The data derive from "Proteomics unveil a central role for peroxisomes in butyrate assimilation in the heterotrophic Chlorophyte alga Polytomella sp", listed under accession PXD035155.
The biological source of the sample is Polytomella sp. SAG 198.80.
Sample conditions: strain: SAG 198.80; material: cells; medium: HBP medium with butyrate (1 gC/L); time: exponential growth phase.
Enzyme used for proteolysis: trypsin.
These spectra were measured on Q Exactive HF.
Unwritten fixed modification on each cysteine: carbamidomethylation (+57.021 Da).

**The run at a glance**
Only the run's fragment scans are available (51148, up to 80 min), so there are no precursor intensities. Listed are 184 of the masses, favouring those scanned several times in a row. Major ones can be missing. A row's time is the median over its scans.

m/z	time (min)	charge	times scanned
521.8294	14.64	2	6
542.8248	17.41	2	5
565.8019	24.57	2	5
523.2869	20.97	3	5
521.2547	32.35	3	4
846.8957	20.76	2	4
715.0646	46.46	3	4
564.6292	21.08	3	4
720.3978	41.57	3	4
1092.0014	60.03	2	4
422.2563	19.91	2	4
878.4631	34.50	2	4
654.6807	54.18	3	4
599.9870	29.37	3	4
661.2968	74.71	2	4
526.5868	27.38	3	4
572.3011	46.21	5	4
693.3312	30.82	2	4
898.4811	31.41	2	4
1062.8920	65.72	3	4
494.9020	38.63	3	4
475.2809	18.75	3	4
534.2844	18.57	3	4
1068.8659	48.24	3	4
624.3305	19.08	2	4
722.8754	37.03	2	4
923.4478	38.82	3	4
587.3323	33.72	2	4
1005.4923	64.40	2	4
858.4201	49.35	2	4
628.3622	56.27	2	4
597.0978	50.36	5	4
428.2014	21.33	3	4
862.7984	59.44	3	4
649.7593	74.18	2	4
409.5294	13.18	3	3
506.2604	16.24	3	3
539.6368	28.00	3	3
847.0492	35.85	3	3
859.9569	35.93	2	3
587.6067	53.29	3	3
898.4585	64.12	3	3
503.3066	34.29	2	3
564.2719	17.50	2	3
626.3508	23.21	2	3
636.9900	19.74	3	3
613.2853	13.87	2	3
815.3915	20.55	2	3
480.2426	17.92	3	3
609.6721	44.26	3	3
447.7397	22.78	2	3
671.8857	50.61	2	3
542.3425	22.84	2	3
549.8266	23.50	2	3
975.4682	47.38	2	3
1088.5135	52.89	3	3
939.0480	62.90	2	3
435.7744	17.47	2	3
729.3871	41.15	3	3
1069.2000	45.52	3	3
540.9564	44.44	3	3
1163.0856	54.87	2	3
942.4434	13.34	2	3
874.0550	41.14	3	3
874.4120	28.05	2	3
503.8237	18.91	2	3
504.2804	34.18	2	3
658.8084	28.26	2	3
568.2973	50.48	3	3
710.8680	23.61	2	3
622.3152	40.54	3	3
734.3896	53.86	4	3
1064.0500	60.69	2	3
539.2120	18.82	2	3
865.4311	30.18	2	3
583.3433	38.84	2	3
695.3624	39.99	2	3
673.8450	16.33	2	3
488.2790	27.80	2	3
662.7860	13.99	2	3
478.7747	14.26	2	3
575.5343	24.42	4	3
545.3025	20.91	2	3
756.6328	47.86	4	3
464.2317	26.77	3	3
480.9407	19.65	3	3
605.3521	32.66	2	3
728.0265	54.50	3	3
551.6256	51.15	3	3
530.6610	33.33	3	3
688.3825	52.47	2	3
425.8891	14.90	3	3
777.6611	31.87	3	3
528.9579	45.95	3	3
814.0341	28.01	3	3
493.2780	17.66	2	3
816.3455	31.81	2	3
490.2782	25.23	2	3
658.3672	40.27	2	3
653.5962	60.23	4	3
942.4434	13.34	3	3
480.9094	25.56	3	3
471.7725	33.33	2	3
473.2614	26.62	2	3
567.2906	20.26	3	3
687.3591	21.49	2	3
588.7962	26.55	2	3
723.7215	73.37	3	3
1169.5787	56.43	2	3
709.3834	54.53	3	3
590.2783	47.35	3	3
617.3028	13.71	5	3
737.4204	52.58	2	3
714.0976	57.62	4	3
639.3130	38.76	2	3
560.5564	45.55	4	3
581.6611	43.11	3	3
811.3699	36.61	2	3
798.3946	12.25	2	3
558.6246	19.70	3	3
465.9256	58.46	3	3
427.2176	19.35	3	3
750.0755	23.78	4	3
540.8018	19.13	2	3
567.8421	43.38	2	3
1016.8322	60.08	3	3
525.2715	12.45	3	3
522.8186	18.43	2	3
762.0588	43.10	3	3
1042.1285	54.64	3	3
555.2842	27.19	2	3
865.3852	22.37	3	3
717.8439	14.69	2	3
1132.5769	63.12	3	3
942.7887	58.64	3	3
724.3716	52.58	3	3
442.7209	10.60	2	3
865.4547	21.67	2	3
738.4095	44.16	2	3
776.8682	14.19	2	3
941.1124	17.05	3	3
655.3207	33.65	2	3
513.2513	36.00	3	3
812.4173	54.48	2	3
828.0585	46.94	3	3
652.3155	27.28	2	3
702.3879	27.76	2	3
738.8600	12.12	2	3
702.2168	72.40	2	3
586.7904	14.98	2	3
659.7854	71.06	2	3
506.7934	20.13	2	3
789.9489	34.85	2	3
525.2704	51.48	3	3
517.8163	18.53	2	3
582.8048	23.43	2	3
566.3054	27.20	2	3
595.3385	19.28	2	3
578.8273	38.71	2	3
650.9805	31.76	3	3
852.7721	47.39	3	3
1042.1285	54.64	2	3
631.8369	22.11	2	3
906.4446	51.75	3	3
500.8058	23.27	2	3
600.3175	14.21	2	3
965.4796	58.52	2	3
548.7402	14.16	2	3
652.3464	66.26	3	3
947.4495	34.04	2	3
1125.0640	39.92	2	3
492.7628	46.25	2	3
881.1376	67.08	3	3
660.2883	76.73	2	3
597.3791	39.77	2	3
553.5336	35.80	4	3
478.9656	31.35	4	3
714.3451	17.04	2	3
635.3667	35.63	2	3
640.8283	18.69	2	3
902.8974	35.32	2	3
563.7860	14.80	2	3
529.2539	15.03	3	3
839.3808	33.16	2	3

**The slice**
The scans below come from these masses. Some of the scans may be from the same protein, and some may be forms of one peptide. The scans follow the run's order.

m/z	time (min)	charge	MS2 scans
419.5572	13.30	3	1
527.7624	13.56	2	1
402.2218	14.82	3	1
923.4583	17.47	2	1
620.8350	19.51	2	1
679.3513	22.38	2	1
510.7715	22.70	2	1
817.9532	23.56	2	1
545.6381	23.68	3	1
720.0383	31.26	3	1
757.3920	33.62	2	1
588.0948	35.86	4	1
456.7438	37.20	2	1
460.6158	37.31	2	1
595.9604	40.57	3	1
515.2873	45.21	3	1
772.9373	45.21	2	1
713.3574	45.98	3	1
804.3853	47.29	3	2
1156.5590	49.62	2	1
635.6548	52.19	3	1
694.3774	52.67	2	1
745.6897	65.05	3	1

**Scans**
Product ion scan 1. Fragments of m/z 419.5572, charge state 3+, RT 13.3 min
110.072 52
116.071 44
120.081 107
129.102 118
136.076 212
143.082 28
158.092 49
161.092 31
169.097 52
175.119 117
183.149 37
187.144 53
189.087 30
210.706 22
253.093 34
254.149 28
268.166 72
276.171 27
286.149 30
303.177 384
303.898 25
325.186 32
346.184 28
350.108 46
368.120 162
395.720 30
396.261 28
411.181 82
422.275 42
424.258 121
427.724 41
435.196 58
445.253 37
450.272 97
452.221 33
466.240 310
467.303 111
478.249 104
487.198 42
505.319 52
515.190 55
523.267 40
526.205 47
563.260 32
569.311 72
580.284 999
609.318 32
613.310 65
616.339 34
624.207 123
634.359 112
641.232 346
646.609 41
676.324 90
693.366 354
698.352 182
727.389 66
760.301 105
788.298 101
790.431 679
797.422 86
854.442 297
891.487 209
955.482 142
Assigned peaks:
m/z 854.442: y7
m/z 891.487: y8-CH4SO
m/z 698.352: y5
m/z 955.482: y8
m/z 129.102: y1-H2O
m/z 634.359: y5-CH4SO
m/z 120.081: immonium F
m/z 478.249: y8 2+
m/z 797.422: y6
m/z 569.311: y4
m/z 422.275: y3
m/z 427.724: y7 2+
m/z 161.092: a2
m/z 189.087: b2
Match: STITGVEM(ox)FKK - near certain, 99%

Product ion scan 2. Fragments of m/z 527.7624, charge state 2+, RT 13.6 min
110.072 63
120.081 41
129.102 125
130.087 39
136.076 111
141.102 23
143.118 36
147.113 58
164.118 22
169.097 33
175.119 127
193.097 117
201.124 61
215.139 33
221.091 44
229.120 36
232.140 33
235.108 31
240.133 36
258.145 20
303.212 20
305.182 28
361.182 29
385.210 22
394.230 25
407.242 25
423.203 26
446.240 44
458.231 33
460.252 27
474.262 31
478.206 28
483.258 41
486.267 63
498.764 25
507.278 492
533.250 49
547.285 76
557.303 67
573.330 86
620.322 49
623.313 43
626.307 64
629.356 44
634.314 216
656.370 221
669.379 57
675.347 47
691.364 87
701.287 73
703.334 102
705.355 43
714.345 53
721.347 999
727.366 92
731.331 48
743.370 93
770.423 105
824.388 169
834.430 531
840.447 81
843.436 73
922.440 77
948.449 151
Assigned peaks:
m/z 721.347: y7
m/z 834.430: y8
m/z 634.314: y6
m/z 175.119: y1
m/z 193.097: a2
m/z 136.076: immonium Y
m/z 703.334: y7-H2O
m/z 547.285: y5
m/z 201.124: int(LS)
m/z 221.091: b2
m/z 229.120: int(VE)
m/z 232.140: y2
m/z 361.182: y3
m/z 460.252: y4
Match: GYLSSSVEGR - near certain, 99%

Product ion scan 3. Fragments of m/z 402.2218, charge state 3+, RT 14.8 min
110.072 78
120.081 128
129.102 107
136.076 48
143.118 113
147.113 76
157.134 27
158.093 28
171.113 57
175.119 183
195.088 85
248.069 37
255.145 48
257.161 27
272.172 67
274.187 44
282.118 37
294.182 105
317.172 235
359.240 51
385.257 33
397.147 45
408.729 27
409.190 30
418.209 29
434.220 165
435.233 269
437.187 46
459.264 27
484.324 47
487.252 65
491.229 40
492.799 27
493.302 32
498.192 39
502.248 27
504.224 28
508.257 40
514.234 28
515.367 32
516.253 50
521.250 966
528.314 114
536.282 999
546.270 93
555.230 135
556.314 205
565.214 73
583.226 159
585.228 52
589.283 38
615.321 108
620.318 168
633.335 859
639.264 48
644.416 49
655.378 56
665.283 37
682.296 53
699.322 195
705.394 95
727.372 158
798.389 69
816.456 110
Assigned peaks:
m/z 556.314: y4
m/z 120.081: immonium F
m/z 129.102: y1-H2O
m/z 294.182: y2
m/z 110.072: immonium H
m/z 147.113: y1
m/z 655.378: y5
m/z 136.076: immonium Y
m/z 502.248: y8-NH3 2+
m/z 157.134: a2
Match: IANNHVYVFK - very likely, 90%

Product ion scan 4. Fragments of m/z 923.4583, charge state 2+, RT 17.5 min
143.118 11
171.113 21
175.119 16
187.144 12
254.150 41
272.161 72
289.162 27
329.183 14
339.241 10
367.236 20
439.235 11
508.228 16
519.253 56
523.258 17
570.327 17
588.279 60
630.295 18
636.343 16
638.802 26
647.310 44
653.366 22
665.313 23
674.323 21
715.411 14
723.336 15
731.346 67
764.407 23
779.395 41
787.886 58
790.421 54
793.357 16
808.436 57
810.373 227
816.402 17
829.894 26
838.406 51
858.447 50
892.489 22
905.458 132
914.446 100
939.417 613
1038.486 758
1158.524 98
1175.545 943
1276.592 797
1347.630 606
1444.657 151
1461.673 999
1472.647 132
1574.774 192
Assigned peaks:
m/z 1461.673: y12
m/z 1175.545: y9
m/z 1276.592: y10
m/z 1038.486: y8
m/z 939.417: y7
m/z 1347.630: y11
m/z 810.373: y6
m/z 1444.657: y12-NH3
m/z 914.446: p-H2O 2+
m/z 1158.524: y9-NH3
m/z 272.161: b3
m/z 731.346: y12 2+
m/z 588.279: y9 2+
m/z 787.886: y13 2+
m/z 808.436: b8
m/z 519.253: y4
m/z 790.421: b8-H2O
m/z 838.406: y14 2+
m/z 647.310: y5
m/z 254.150: b3-H2O
m/z 289.162: y2
m/z 638.802: y10 2+
m/z 829.894: y14-NH3 2+
m/z 665.313: y11-H2O 2+
m/z 653.366: b7-H2O
m/z 674.323: y11 2+
m/z 171.113: b2
m/z 367.236: b4-H2O
m/z 570.327: b6
m/z 175.119: y1
m/z 329.183: int(TIN)
m/z 143.118: a2
Match: GITINATHVEYQTENR - near certain, 99%

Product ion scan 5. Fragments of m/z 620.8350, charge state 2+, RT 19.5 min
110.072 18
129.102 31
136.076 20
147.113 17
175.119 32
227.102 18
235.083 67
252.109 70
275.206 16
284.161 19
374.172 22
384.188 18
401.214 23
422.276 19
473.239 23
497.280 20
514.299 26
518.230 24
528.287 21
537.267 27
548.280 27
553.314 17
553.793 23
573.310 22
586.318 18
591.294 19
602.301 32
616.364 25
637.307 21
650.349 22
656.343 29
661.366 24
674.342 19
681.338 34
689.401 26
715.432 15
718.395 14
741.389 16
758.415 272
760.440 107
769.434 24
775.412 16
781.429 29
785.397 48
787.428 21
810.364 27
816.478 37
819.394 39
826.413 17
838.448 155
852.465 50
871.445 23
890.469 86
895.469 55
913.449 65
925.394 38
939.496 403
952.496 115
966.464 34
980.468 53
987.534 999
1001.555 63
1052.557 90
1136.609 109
Compared with scan 1, the neutral mass is about 15.99 Da lighter. Shared peaks include scan 1's y3. Shifted by that mass: that scan's y4 to 553.314, y6 to 781.429, y7 to 838.448, y8 to 939.496.
Assigned peaks:
m/z 939.496: y8
m/z 838.448: y7
m/z 1136.609: y10-NH3
m/z 819.394: b8
m/z 966.464: b9
m/z 129.102: y1-H2O
m/z 781.429: y6
m/z 422.276: y3
m/z 284.161: b3-H2O
m/z 553.314: y4
m/z 147.113: y1
m/z 275.206: y2
Match: STITGVEMFKK - near certain, 99%

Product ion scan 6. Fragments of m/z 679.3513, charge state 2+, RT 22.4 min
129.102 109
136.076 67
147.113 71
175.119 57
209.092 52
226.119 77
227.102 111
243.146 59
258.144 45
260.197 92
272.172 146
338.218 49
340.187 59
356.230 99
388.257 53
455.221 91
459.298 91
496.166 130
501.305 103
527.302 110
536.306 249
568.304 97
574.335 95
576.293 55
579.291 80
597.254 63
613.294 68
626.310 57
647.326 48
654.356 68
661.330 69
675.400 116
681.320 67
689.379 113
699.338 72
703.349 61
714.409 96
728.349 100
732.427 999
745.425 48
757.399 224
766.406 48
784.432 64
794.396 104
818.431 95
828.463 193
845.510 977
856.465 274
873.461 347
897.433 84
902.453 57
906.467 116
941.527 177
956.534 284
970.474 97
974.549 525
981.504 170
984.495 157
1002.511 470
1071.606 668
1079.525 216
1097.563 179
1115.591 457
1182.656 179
Assigned peaks:
m/z 732.427: y7
m/z 845.510: y8
m/z 1071.606: y10
m/z 974.549: y9
m/z 956.534: y9-H2O
m/z 536.306: y10 2+
m/z 496.166: b5-NH3
m/z 675.400: y6
m/z 227.102: int(PE)
m/z 527.302: y10-H2O 2+
m/z 129.102: y1-H2O
m/z 714.409: y7-H2O
m/z 260.197: y2
m/z 147.113: y1
m/z 340.187: int(PEL)
m/z 209.092: int(PE-H2O)
Match: GDNPELGTNSILK - near certain, 99%
Probably mixed in: NKLEGLEDALQK [z=2] - b2 243.146, b3 356.230, y3 388.257, y9 1002.511, y10 1115.591

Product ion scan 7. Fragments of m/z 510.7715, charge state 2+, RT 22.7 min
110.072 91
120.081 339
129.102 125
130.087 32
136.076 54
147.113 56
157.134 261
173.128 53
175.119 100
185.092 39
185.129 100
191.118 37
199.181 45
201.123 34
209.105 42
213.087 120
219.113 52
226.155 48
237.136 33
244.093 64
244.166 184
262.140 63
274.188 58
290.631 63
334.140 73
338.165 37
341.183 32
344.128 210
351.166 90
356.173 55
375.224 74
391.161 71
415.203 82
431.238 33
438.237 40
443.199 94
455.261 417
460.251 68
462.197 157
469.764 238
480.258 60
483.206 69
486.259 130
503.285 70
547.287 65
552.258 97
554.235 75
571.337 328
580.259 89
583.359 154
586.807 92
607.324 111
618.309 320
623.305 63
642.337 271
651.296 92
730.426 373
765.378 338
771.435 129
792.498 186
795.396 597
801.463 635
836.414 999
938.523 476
Assigned peaks:
m/z 836.414: y7
m/z 120.081: immonium F
m/z 765.378: y6
m/z 618.309: y5
m/z 157.134: a2
m/z 462.197: int(AFDQ)
m/z 486.259: y4-NH3
m/z 129.102: y1-H2O
m/z 185.129: b2
m/z 375.224: y3
m/z 334.140: int(AFD)
m/z 391.161: int(FDQ)
m/z 503.285: y4
m/z 262.140: y2
m/z 147.113: y1
m/z 130.087: y1-NH3
Match: AIAFDQIDK - near certain, 99%
Probably mixed in: FPDMVHAFKPNPK [z=3] - y2 244.166, y4 455.261, y5 583.359, y6 730.426, y7 801.463, y8 938.523

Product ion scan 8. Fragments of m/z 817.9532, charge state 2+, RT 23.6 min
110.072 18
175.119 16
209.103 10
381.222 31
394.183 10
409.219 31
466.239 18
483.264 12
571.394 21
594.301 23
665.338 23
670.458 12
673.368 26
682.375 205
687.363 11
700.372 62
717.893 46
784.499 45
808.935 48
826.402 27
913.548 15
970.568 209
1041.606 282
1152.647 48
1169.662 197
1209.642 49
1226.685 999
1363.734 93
Assigned peaks:
m/z 1226.685: y12
m/z 1041.606: y10
m/z 970.568: y9
m/z 682.375: y13 2+
m/z 1169.662: y11
m/z 1363.734: y13
m/z 1209.642: y12-NH3
m/z 1152.647: y11-NH3
m/z 717.893: y14 2+
m/z 784.499: y7
m/z 381.222: a4
m/z 409.219: b4
m/z 673.368: y13-H2O 2+
m/z 594.301: b6
m/z 665.338: b7
m/z 571.394: y5
m/z 110.072: immonium H
m/z 466.239: b5
m/z 175.119: y1
m/z 913.548: y8
m/z 670.458: y6
m/z 394.183: int(AHGQ)
m/z 209.103: int(AH)
Match: SLAHGQAGENVGLLIR - near certain, 99%

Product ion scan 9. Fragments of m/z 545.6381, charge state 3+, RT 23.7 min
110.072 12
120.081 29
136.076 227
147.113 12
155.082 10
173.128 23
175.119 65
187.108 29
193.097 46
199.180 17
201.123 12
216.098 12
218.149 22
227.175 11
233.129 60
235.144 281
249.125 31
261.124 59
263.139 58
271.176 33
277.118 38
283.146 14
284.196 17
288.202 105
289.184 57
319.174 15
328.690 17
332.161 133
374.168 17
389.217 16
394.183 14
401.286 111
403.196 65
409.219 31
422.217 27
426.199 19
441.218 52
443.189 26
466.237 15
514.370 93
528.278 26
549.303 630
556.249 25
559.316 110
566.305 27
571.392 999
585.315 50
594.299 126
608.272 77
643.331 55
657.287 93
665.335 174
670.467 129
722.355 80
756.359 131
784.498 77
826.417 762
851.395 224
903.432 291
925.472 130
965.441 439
The same neutral mass as scan 8, at another charge and at about the same time. The peaks in common include scan 8's b4, b5, b6, b7, y1, y5 and y7.
Assigned peaks:
m/z 571.392: y5
m/z 965.441: b10
m/z 851.395: b9
m/z 665.335: b7
m/z 594.299: b6
m/z 401.286: y3
m/z 288.202: y2
m/z 514.370: y4
m/z 722.355: b8
m/z 784.498: y7
m/z 175.119: y1
m/z 271.176: y2-NH3
m/z 409.219: b4
m/z 566.305: a6
m/z 173.128: a2
m/z 426.199: b9 2+
m/z 199.180: int(LL-CO)
m/z 284.196: int(GLL)
m/z 466.237: b5
m/z 394.183: int(AHGQ)
m/z 201.123: b2
m/z 110.072: immonium H
m/z 227.175: int(LL)
Match: SLAHGQAGENVGLLIR - near certain, 99%
Probably mixed in: GYYSPYFVTDHER [z=3] - y3 441.218, y4 556.249, y6 756.359, y7 903.432

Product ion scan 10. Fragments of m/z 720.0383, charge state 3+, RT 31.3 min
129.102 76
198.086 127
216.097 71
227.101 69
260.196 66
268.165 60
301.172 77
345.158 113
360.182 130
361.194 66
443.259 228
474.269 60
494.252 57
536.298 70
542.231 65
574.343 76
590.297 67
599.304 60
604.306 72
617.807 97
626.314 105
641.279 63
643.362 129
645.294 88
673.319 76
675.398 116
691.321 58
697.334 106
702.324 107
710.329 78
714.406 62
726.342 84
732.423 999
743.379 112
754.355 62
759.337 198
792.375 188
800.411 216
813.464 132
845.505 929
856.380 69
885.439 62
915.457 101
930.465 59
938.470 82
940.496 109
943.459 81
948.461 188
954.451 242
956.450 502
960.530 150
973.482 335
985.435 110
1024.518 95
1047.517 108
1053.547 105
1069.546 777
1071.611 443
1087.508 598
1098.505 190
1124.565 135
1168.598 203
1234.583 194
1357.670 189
Against scan 6, this peptide measures about 800.41 Da heavier. The peaks in common include scan 6's y2, y6, y7, y8, y10 and y10 2+.
Assigned peaks:
m/z 732.423: y7
m/z 845.505: y8
m/z 1087.508: b11
m/z 956.450: b10-NH3
m/z 1071.611: y10
m/z 973.482: b10
m/z 1168.598: y11-NH3
m/z 1357.670: y13
m/z 198.086: b3-H2O
m/z 675.398: y6
m/z 345.158: int(ALC)
m/z 915.457: y17 2+
m/z 574.343: y5
m/z 129.102: y1-H2O
m/z 673.319: b7
m/z 216.097: b3
m/z 536.298: y10 2+
m/z 227.101: int(PE)
m/z 260.196: y2
m/z 542.231: b6-H2O
m/z 714.406: y7-H2O
Match: GSALCALKGDNPELGTNSILK - very likely, 90%

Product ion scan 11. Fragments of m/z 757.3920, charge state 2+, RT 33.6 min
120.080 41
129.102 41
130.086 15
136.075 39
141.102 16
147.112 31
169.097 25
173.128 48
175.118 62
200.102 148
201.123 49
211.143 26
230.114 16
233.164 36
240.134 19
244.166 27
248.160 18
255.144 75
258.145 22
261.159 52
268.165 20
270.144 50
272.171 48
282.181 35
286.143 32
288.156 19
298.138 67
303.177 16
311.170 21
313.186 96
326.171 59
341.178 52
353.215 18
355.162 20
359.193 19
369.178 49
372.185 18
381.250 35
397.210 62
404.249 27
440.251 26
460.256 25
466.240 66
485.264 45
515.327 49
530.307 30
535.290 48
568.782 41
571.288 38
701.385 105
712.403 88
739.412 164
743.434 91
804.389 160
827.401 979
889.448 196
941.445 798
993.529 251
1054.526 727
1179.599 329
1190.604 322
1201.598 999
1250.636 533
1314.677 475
Assigned peaks:
m/z 1201.598: y9
m/z 827.401: y6
m/z 941.445: y7
m/z 1054.526: y8
m/z 1314.677: y10
m/z 200.102: b2
m/z 313.186: b3
m/z 466.240: y3
m/z 175.118: y1
m/z 261.159: int(IF)
m/z 120.080: immonium F
m/z 136.075: immonium Y
m/z 233.164: int(IF-CO)
m/z 460.256: b4
m/z 303.177: y2
Match: AQIFLNPTYYQR - near certain, 99%

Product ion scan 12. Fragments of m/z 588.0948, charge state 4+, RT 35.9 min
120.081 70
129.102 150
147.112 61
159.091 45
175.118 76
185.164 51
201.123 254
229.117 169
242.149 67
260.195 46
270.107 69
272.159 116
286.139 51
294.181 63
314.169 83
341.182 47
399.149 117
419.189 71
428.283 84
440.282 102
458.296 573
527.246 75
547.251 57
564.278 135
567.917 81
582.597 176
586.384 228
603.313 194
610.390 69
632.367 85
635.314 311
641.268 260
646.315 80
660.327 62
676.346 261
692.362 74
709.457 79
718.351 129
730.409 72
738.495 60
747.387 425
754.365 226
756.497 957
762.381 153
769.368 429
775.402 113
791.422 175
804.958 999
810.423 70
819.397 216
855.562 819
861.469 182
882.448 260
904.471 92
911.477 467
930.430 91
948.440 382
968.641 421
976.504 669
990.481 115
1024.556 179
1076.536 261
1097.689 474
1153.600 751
Assigned peaks:
m/z 804.958: y15 2+
m/z 756.497: y7
m/z 855.562: y8
m/z 458.296: y4
m/z 1097.689: y10
m/z 968.641: y9
m/z 201.123: a2
m/z 586.384: y5
m/z 1024.556: b10
m/z 229.117: b2
m/z 129.102: y1-H2O
m/z 399.149: int(PGED)
m/z 272.159: int(TGI)
m/z 440.282: y4-H2O
m/z 428.283: y8 2+
m/z 147.112: y1
m/z 738.495: y7-H2O
m/z 260.195: y2
Match: VETGIIKPGEDIEIVGLKPTIK - near certain, 99%

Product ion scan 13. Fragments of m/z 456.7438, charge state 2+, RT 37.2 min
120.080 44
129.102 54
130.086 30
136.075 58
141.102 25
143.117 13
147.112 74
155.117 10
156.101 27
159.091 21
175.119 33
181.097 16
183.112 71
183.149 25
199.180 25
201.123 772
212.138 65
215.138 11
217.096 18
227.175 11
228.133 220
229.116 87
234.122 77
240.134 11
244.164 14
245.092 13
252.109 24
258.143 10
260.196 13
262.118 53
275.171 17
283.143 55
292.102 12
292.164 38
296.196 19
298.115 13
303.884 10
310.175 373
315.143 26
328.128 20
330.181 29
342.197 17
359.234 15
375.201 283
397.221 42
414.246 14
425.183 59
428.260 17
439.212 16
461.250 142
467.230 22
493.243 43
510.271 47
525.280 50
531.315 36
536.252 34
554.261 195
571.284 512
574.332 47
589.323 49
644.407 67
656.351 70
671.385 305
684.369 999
Assigned peaks:
m/z 684.369: y5
m/z 201.123: a2
m/z 571.284: y4
m/z 310.175: y2
m/z 375.201: int(LNF)
m/z 228.133: int(LN)
m/z 554.261: y4-NH3
m/z 229.116: b2
m/z 234.122: int(NF-CO)
m/z 147.112: y1
m/z 425.183: int(NFY)
m/z 136.075: immonium Y
m/z 129.102: y1-H2O
m/z 262.118: int(NF)
m/z 120.080: immonium F
m/z 292.164: y2-H2O
m/z 130.086: y1-NH3
m/z 199.180: int(LL-CO)
m/z 342.197: b3
m/z 439.212: b4-NH3
m/z 227.175: int(LL)
Match: DLLNFYK - very likely, 90%

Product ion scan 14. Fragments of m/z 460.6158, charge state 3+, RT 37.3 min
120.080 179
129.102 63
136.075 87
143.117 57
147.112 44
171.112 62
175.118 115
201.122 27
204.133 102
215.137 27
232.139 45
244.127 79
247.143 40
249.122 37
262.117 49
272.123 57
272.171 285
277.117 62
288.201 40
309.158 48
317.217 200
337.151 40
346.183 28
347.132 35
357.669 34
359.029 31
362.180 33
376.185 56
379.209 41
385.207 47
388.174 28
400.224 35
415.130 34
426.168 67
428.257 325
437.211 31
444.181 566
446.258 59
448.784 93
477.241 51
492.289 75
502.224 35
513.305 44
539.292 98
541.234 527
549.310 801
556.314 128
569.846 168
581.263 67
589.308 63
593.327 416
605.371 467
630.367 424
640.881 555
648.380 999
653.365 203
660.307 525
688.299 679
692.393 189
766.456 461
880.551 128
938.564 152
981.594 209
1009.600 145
Assigned peaks:
m/z 640.881: y11 2+
m/z 605.371: y10 2+
m/z 766.456: y6-NH3
m/z 272.171: y2
m/z 653.365: y5-NH3
m/z 569.846: y9 2+
m/z 175.118: y1
m/z 448.784: y7 2+
m/z 171.112: b2
m/z 143.117: a2
m/z 385.207: int(AALE)
m/z 513.305: y8 2+
Match: VAALEIILREPR - near certain, 99%
Probably mixed in: DRGDPFVFELGK [z=3] - y1 147.112, y2 204.133, y3 317.217, b4 444.181, y4 446.258, b5 541.234, y5 593.327, b6 688.299, y6 692.393

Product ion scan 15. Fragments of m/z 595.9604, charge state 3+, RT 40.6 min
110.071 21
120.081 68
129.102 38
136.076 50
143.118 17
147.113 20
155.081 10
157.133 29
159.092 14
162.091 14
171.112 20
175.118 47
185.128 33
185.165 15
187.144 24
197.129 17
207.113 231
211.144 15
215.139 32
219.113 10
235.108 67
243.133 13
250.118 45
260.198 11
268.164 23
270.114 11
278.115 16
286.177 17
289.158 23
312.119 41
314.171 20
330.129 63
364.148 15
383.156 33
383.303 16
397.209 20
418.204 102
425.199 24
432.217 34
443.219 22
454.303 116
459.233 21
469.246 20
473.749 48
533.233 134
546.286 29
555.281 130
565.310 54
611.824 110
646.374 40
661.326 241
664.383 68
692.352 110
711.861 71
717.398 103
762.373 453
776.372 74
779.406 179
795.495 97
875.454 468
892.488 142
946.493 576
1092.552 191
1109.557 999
Assigned peaks:
m/z 1109.557: y10
m/z 946.493: y9
m/z 875.454: y8
m/z 762.373: y7
m/z 661.326: y6
m/z 207.113: a2
m/z 533.233: y5
m/z 555.281: y10 2+
m/z 611.824: y11 2+
m/z 418.204: y4
m/z 711.861: y13 2+
m/z 120.081: immonium F
m/z 235.108: b2
m/z 330.129: int(EAE)
m/z 136.076: immonium Y
m/z 473.749: y9 2+
m/z 175.118: y1
m/z 312.119: int(EAE-H2O)
m/z 185.128: int(AL)
m/z 215.139: int(LT)
m/z 157.133: int(AL-CO)
m/z 187.144: int(LT-CO)
m/z 289.158: y3
m/z 268.164: int(ALT-H2O)
m/z 314.171: int(AEI)
m/z 197.129: int(LT-H2O)
m/z 286.177: int(ALT)
m/z 364.148: b3
m/z 243.133: int(EI)
Match: SFEAEIYALTKDEGGR - near certain, 99%

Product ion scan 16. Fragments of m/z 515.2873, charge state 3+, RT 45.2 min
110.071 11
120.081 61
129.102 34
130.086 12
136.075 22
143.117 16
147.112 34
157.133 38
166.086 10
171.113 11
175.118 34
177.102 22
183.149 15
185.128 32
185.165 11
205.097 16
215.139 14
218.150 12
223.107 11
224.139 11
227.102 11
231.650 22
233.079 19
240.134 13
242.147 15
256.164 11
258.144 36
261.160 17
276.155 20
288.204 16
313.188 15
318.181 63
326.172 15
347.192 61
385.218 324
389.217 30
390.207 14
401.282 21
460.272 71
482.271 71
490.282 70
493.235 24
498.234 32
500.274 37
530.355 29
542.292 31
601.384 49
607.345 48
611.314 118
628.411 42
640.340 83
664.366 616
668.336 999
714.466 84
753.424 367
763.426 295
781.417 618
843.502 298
Assigned peaks:
m/z 668.336: b6
m/z 781.417: b7
m/z 664.366: y6
m/z 753.424: a7
m/z 385.218: b3
m/z 763.426: y7
m/z 611.314: b5
m/z 640.340: a6
m/z 482.271: b4
m/z 460.272: y4
m/z 318.181: int(GFL)
m/z 347.192: y3
m/z 120.081: immonium F
m/z 607.345: y5
m/z 157.133: int(LA-CO)
m/z 258.144: y2-H2O
m/z 147.112: y1
m/z 129.102: y1-H2O
m/z 185.128: int(LA)
m/z 389.217: int(GFLA)
m/z 177.102: int(GF-CO)
m/z 276.155: y2
m/z 261.160: int(FL)
m/z 205.097: int(GF)
m/z 143.117: int(GL-CO)
m/z 326.172: int(IDP)
m/z 130.086: y1-NH3
m/z 227.102: int(PE)
m/z 171.113: int(GL)
Match: RIDPEGLVGFLAEK - near certain, 99%

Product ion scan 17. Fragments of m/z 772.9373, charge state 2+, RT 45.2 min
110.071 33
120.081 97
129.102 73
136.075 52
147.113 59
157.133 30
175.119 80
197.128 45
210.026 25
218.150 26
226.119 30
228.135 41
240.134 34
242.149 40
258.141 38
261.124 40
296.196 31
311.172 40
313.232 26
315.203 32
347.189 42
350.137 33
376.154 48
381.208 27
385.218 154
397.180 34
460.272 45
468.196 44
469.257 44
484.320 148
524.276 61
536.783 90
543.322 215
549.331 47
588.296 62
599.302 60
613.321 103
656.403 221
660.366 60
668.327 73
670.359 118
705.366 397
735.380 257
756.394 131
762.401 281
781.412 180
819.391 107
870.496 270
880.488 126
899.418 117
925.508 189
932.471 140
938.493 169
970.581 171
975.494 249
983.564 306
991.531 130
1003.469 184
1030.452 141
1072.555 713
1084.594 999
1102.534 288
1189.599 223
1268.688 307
Assigned peaks:
m/z 1084.594: b10
m/z 1268.688: b12
m/z 781.412: b7
m/z 385.218: b3
m/z 880.488: b8
m/z 120.081: immonium F
m/z 668.327: b6
m/z 129.102: y1-H2O
m/z 147.113: y1
m/z 460.272: y4
m/z 469.257: b9 2+
m/z 347.189: y3
m/z 258.141: y2-H2O
Match: RIDPEGLVGFLAEK isolated at M+1 - very likely, 90%

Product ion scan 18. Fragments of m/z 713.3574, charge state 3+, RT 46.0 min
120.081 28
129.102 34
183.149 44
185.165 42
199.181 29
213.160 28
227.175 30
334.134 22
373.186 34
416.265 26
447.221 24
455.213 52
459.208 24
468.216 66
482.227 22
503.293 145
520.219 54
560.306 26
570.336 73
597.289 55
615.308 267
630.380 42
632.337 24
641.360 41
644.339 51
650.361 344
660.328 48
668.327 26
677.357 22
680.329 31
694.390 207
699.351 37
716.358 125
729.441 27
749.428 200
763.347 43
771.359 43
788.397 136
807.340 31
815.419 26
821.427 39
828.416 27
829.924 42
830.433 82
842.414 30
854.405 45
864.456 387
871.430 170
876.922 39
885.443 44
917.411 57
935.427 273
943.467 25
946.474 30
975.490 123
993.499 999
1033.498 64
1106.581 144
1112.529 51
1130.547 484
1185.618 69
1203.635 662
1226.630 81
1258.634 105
Assigned peaks:
m/z 993.499: y9
m/z 1203.635: y11
m/z 864.456: y8
m/z 650.361: y6
m/z 935.427: b8
m/z 749.428: y7
m/z 871.430: b8-CH4SO
m/z 503.293: y5
m/z 1106.581: y10
m/z 788.397: b7
m/z 975.490: y9-H2O
m/z 1185.618: y11-H2O
m/z 468.216: b8 2+
m/z 917.411: b8-H2O
m/z 520.219: int(PFQM(ox))
m/z 455.213: int(PIED)
m/z 660.328: b6
m/z 771.359: b7-NH3
m/z 373.186: int(PFQ)
m/z 120.081: immonium F
m/z 416.265: y4
m/z 632.337: a6
m/z 459.208: b8-H2O 2+
Match: ATDKPFQM(ox)PIEDVFSIAGR - near certain, 99%
Probably mixed in: YLADNKVLFEGILLKPSMVTPGAENK [z=4] - y6 615.308, y7 716.358, y8 815.419, y10 1033.498, y11 1130.547

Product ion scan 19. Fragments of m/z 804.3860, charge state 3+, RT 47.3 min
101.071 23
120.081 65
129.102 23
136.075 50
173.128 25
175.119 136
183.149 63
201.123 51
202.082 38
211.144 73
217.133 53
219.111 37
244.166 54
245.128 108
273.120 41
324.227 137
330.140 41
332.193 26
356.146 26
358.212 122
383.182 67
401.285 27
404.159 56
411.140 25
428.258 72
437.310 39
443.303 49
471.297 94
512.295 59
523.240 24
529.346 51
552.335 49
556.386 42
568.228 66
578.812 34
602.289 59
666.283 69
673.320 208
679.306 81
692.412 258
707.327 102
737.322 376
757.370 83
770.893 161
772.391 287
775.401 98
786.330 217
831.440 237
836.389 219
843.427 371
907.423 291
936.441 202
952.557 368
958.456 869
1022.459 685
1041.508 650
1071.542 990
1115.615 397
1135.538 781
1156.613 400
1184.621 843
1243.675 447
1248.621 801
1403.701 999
Assigned peaks:
m/z 1403.701: y10
m/z 1041.508: y16 2+
m/z 1243.675: y9
m/z 1115.615: y8
m/z 952.557: y7
m/z 692.412: y5
m/z 936.441: y14 2+
m/z 770.893: y11 2+
m/z 175.119: y1
m/z 679.306: int(PLSEDH)
m/z 120.081: immonium F
m/z 529.346: y4
m/z 136.075: immonium Y
m/z 330.140: b3
m/z 202.082: b2
m/z 401.285: y3
m/z 101.071: immonium Q
Match: SNQPLSEDHCQYFLYQILR - near certain, 99%
Probably mixed in: FPILLDAVASEM(ox)QR [z=2] - b2 245.128, b3 358.212, b4 471.297, y5 666.283, y6 737.322, y7 836.389, y8 907.423, y9 1022.459, y10 1135.538, y11 1248.621

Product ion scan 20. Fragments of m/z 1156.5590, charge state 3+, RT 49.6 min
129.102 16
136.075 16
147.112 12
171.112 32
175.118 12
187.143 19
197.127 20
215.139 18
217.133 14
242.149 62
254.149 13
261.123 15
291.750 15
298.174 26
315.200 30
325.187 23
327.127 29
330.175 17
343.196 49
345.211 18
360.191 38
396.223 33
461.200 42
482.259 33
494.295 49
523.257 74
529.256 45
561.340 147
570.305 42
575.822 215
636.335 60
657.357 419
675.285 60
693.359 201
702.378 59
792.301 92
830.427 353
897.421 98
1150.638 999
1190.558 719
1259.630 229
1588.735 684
Assigned peaks:
m/z 1190.558: y21 2+
m/z 1588.735: y14
m/z 830.427: y7
m/z 1259.630: y11
m/z 693.359: y6
m/z 897.421: b10-H2O
m/z 523.257: y4
m/z 242.149: b3
m/z 636.335: y5
m/z 343.196: int(TQL)
m/z 461.200: int(PFTD)
m/z 171.112: b2
m/z 325.187: int(TQL-H2O)
m/z 136.075: immonium Y
m/z 175.118: y1
Match: VAALTGTEGDATPFTDMTVDDVSTQLHGLGYQR isolated at M+1 - very likely, 85%

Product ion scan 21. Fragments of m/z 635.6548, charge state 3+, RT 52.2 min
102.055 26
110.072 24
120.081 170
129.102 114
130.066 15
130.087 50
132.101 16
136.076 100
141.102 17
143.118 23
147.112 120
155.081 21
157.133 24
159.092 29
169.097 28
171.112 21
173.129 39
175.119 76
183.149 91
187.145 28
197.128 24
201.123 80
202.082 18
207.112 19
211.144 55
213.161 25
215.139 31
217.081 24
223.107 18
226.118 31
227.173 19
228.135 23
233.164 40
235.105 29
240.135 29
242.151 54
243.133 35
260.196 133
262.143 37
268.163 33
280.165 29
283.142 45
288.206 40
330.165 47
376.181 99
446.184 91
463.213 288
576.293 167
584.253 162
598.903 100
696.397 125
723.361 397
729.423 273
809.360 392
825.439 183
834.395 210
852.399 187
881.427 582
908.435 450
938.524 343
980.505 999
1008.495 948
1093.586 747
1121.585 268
Assigned peaks:
m/z 723.361: y6
m/z 463.213: y4
m/z 834.395: y7-H2O
m/z 852.399: y7
m/z 825.439: b8
m/z 120.081: immonium F
m/z 576.293: y5
m/z 584.253: int(PLEED)
m/z 696.397: b7
m/z 147.112: y1
m/z 129.102: y1-H2O
m/z 376.181: y3
m/z 446.184: y4-NH3
m/z 130.087: y1-NH3
m/z 262.143: y2
m/z 102.055: immonium E
m/z 213.161: b2
m/z 223.107: y4-H2O 2+
Match: VIGSPLEEDLEFISNDK - near certain, 99%

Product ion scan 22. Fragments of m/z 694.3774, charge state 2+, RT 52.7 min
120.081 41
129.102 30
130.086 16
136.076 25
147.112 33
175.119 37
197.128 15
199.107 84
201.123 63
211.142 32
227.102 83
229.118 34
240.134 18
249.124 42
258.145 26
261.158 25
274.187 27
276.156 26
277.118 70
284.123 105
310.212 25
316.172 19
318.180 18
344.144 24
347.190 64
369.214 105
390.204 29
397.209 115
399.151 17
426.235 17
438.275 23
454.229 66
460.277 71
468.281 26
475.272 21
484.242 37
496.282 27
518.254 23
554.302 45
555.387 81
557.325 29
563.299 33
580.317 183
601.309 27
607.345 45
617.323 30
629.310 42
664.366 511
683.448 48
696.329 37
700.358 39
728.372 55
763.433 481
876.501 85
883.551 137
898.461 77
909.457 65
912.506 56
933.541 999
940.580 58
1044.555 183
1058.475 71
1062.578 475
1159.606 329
Compared with scan 16, this peptide measures about 156.10 Da lighter. Recurring here: that scan's y1, y2, y3, y4, y5, y6 and y7. Shifted by that mass: that scan's b3 to 229.118 (b2 here).
Assigned peaks:
m/z 933.541: y9
m/z 664.366: y6
m/z 763.433: y7
m/z 1062.578: y10
m/z 580.317: y11 2+
m/z 1044.555: y10-H2O
m/z 397.209: int(PEGL)
m/z 284.123: int(PEG)
m/z 199.107: int(PE-CO)
m/z 227.102: int(PE)
m/z 460.277: y4
m/z 347.190: y3
m/z 201.123: a2
m/z 607.345: y5
m/z 120.081: immonium F
m/z 229.118: b2
m/z 147.112: y1
m/z 129.102: y1-H2O
m/z 276.156: y2
m/z 258.145: y2-H2O
m/z 261.158: int(FL)
m/z 318.180: int(GFL)
m/z 399.151: int(DPEG)
m/z 130.086: y1-NH3
Match: IDPEGLVGFLAEK - near certain, 99%

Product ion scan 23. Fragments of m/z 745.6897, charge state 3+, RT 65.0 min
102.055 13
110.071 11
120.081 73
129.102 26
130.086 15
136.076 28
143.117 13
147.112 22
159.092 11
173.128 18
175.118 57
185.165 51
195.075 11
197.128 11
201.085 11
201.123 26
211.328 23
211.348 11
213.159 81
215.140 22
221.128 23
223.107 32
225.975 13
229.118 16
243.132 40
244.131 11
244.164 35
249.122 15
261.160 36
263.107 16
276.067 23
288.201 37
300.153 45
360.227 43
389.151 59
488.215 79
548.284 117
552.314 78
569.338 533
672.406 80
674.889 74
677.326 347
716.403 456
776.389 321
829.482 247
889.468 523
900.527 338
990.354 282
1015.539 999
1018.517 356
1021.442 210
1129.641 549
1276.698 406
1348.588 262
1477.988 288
Assigned peaks:
m/z 889.468: y7
m/z 1018.517: y8
m/z 677.326: y5
m/z 776.389: y6
m/z 548.284: y4
m/z 488.215: b4
m/z 389.151: b3
m/z 175.118: y1
m/z 288.201: y2
m/z 276.067: b2
m/z 102.055: immonium E
Match: CDIVEDEEILEIVEMEIR isolated at M+1 - near certain, 99%

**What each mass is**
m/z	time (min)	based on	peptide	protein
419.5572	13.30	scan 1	STITGVEM(ox)FKK	Elongation factor Tu (A0A7S0UPJ5)
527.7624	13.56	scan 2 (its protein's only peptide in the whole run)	GYLSSSVEGR	mRNA export factor (A0A7S0V4M5) (rests on one peptide)
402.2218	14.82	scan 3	IANNHVYVFK	DNA-directed RNA polymerase subunit beta (A0A7S0YCC4)
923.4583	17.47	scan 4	GITINATHVEYQTENR	Elongation factor Tu (A0A7S0UPJ5)
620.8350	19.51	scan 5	STITGVEMFKK	Elongation factor Tu (A0A7S0UPJ5)
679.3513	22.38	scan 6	GDNPELGTNSILK	Elongation factor Tu (A0A7S0UPJ5)
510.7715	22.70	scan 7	AIAFDQIDK	Elongation factor Tu (A0A7S0UPJ5)
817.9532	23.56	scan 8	SLAHGQAGENVGLLIR	Elongation factor Tu (A0A7S0UPJ5)
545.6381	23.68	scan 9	SLAHGQAGENVGLLIR	Elongation factor Tu (A0A7S0UPJ5)
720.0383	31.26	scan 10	GSALCALKGDNPELGTNSILK	Elongation factor Tu (A0A7S0UPJ5)
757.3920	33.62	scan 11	AQIFLNPTYYQR	DNA-directed RNA polymerase subunit beta (A0A7S0YCC4)
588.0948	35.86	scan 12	VETGIIKPGEDIEIVGLKPTIK	Elongation factor Tu (A0A7S0UPJ5)
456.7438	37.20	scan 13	DLLNFYK	Elongation factor Tu (A0A7S0UPJ5)
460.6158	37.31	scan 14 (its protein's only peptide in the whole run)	VAALEIILREPR	Uncharacterized protein (A0A7S0YCR5) (rests on one peptide)
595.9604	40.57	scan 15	SFEAEIYALTKDEGGR	Elongation factor Tu (A0A7S0UPJ5)
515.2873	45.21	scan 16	RIDPEGLVGFLAEK	Uncharacterized protein (A0A7S0UZT2)
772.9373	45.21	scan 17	RIDPEGLVGFLAEK isolated at M+1	Uncharacterized protein (A0A7S0UZT2)
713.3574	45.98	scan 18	ATDKPFQM(ox)PIEDVFSIAGR	Elongation factor Tu (A0A7S0UPJ5)
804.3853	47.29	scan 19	SNQPLSEDHCQYFLYQILR	Mitogen-activated protein kinase (A0A7S0VBZ4)
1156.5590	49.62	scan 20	VAALTGTEGDATPFTDMTVDDVSTQLHGLGYQR isolated at M+1	DNA-directed RNA polymerase subunit beta (A0A7S0YCC4)
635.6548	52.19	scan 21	VIGSPLEEDLEFISNDK	Mitogen-activated protein kinase (A0A7S0VBZ4)
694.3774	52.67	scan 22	IDPEGLVGFLAEK	Uncharacterized protein (A0A7S0UZT2)
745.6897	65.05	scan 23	CDIVEDEEILEIVEMEIR isolated at M+1	Elongation factor Tu (A0A7S0UPJ5)

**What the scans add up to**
- Scans 1, 4, 5, 6, 7, 8, 9, 10, 12, 13, 15, 18 and 23: 11 peptides of Elongation factor Tu (PPAR00522_LOCUS2079, A0A7S0UPJ5, Polytomella parva). These scans cover residues 75-83, 91-106, 169-193, 204-224, 239-257, 265-313 and 337-352 of its 426 residues.
- Scans 3, 11 and 20: 3 peptides of DNA-directed RNA polymerase subunit beta (PPAR00522_LOCUS4859, A0A7S0YCC4, Polytomella parva). These scans cover residues 206-215, 1063-1095 and 1112-1123 of its 1246 residues.
- Scans 16, 17 and 22: 2 peptides of Uncharacterized protein (PPAR00522_LOCUS6965, A0A7S0UZT2, Polytomella parva). These scans cover residues 129-142 of its 308 residues.
- Scans 19 and 21: 2 peptides of Mitogen-activated protein kinase (PPAR00522_LOCUS16205, A0A7S0VBZ4, Polytomella parva). These scans cover residues 139-157 and 264-280 of its 632 residues.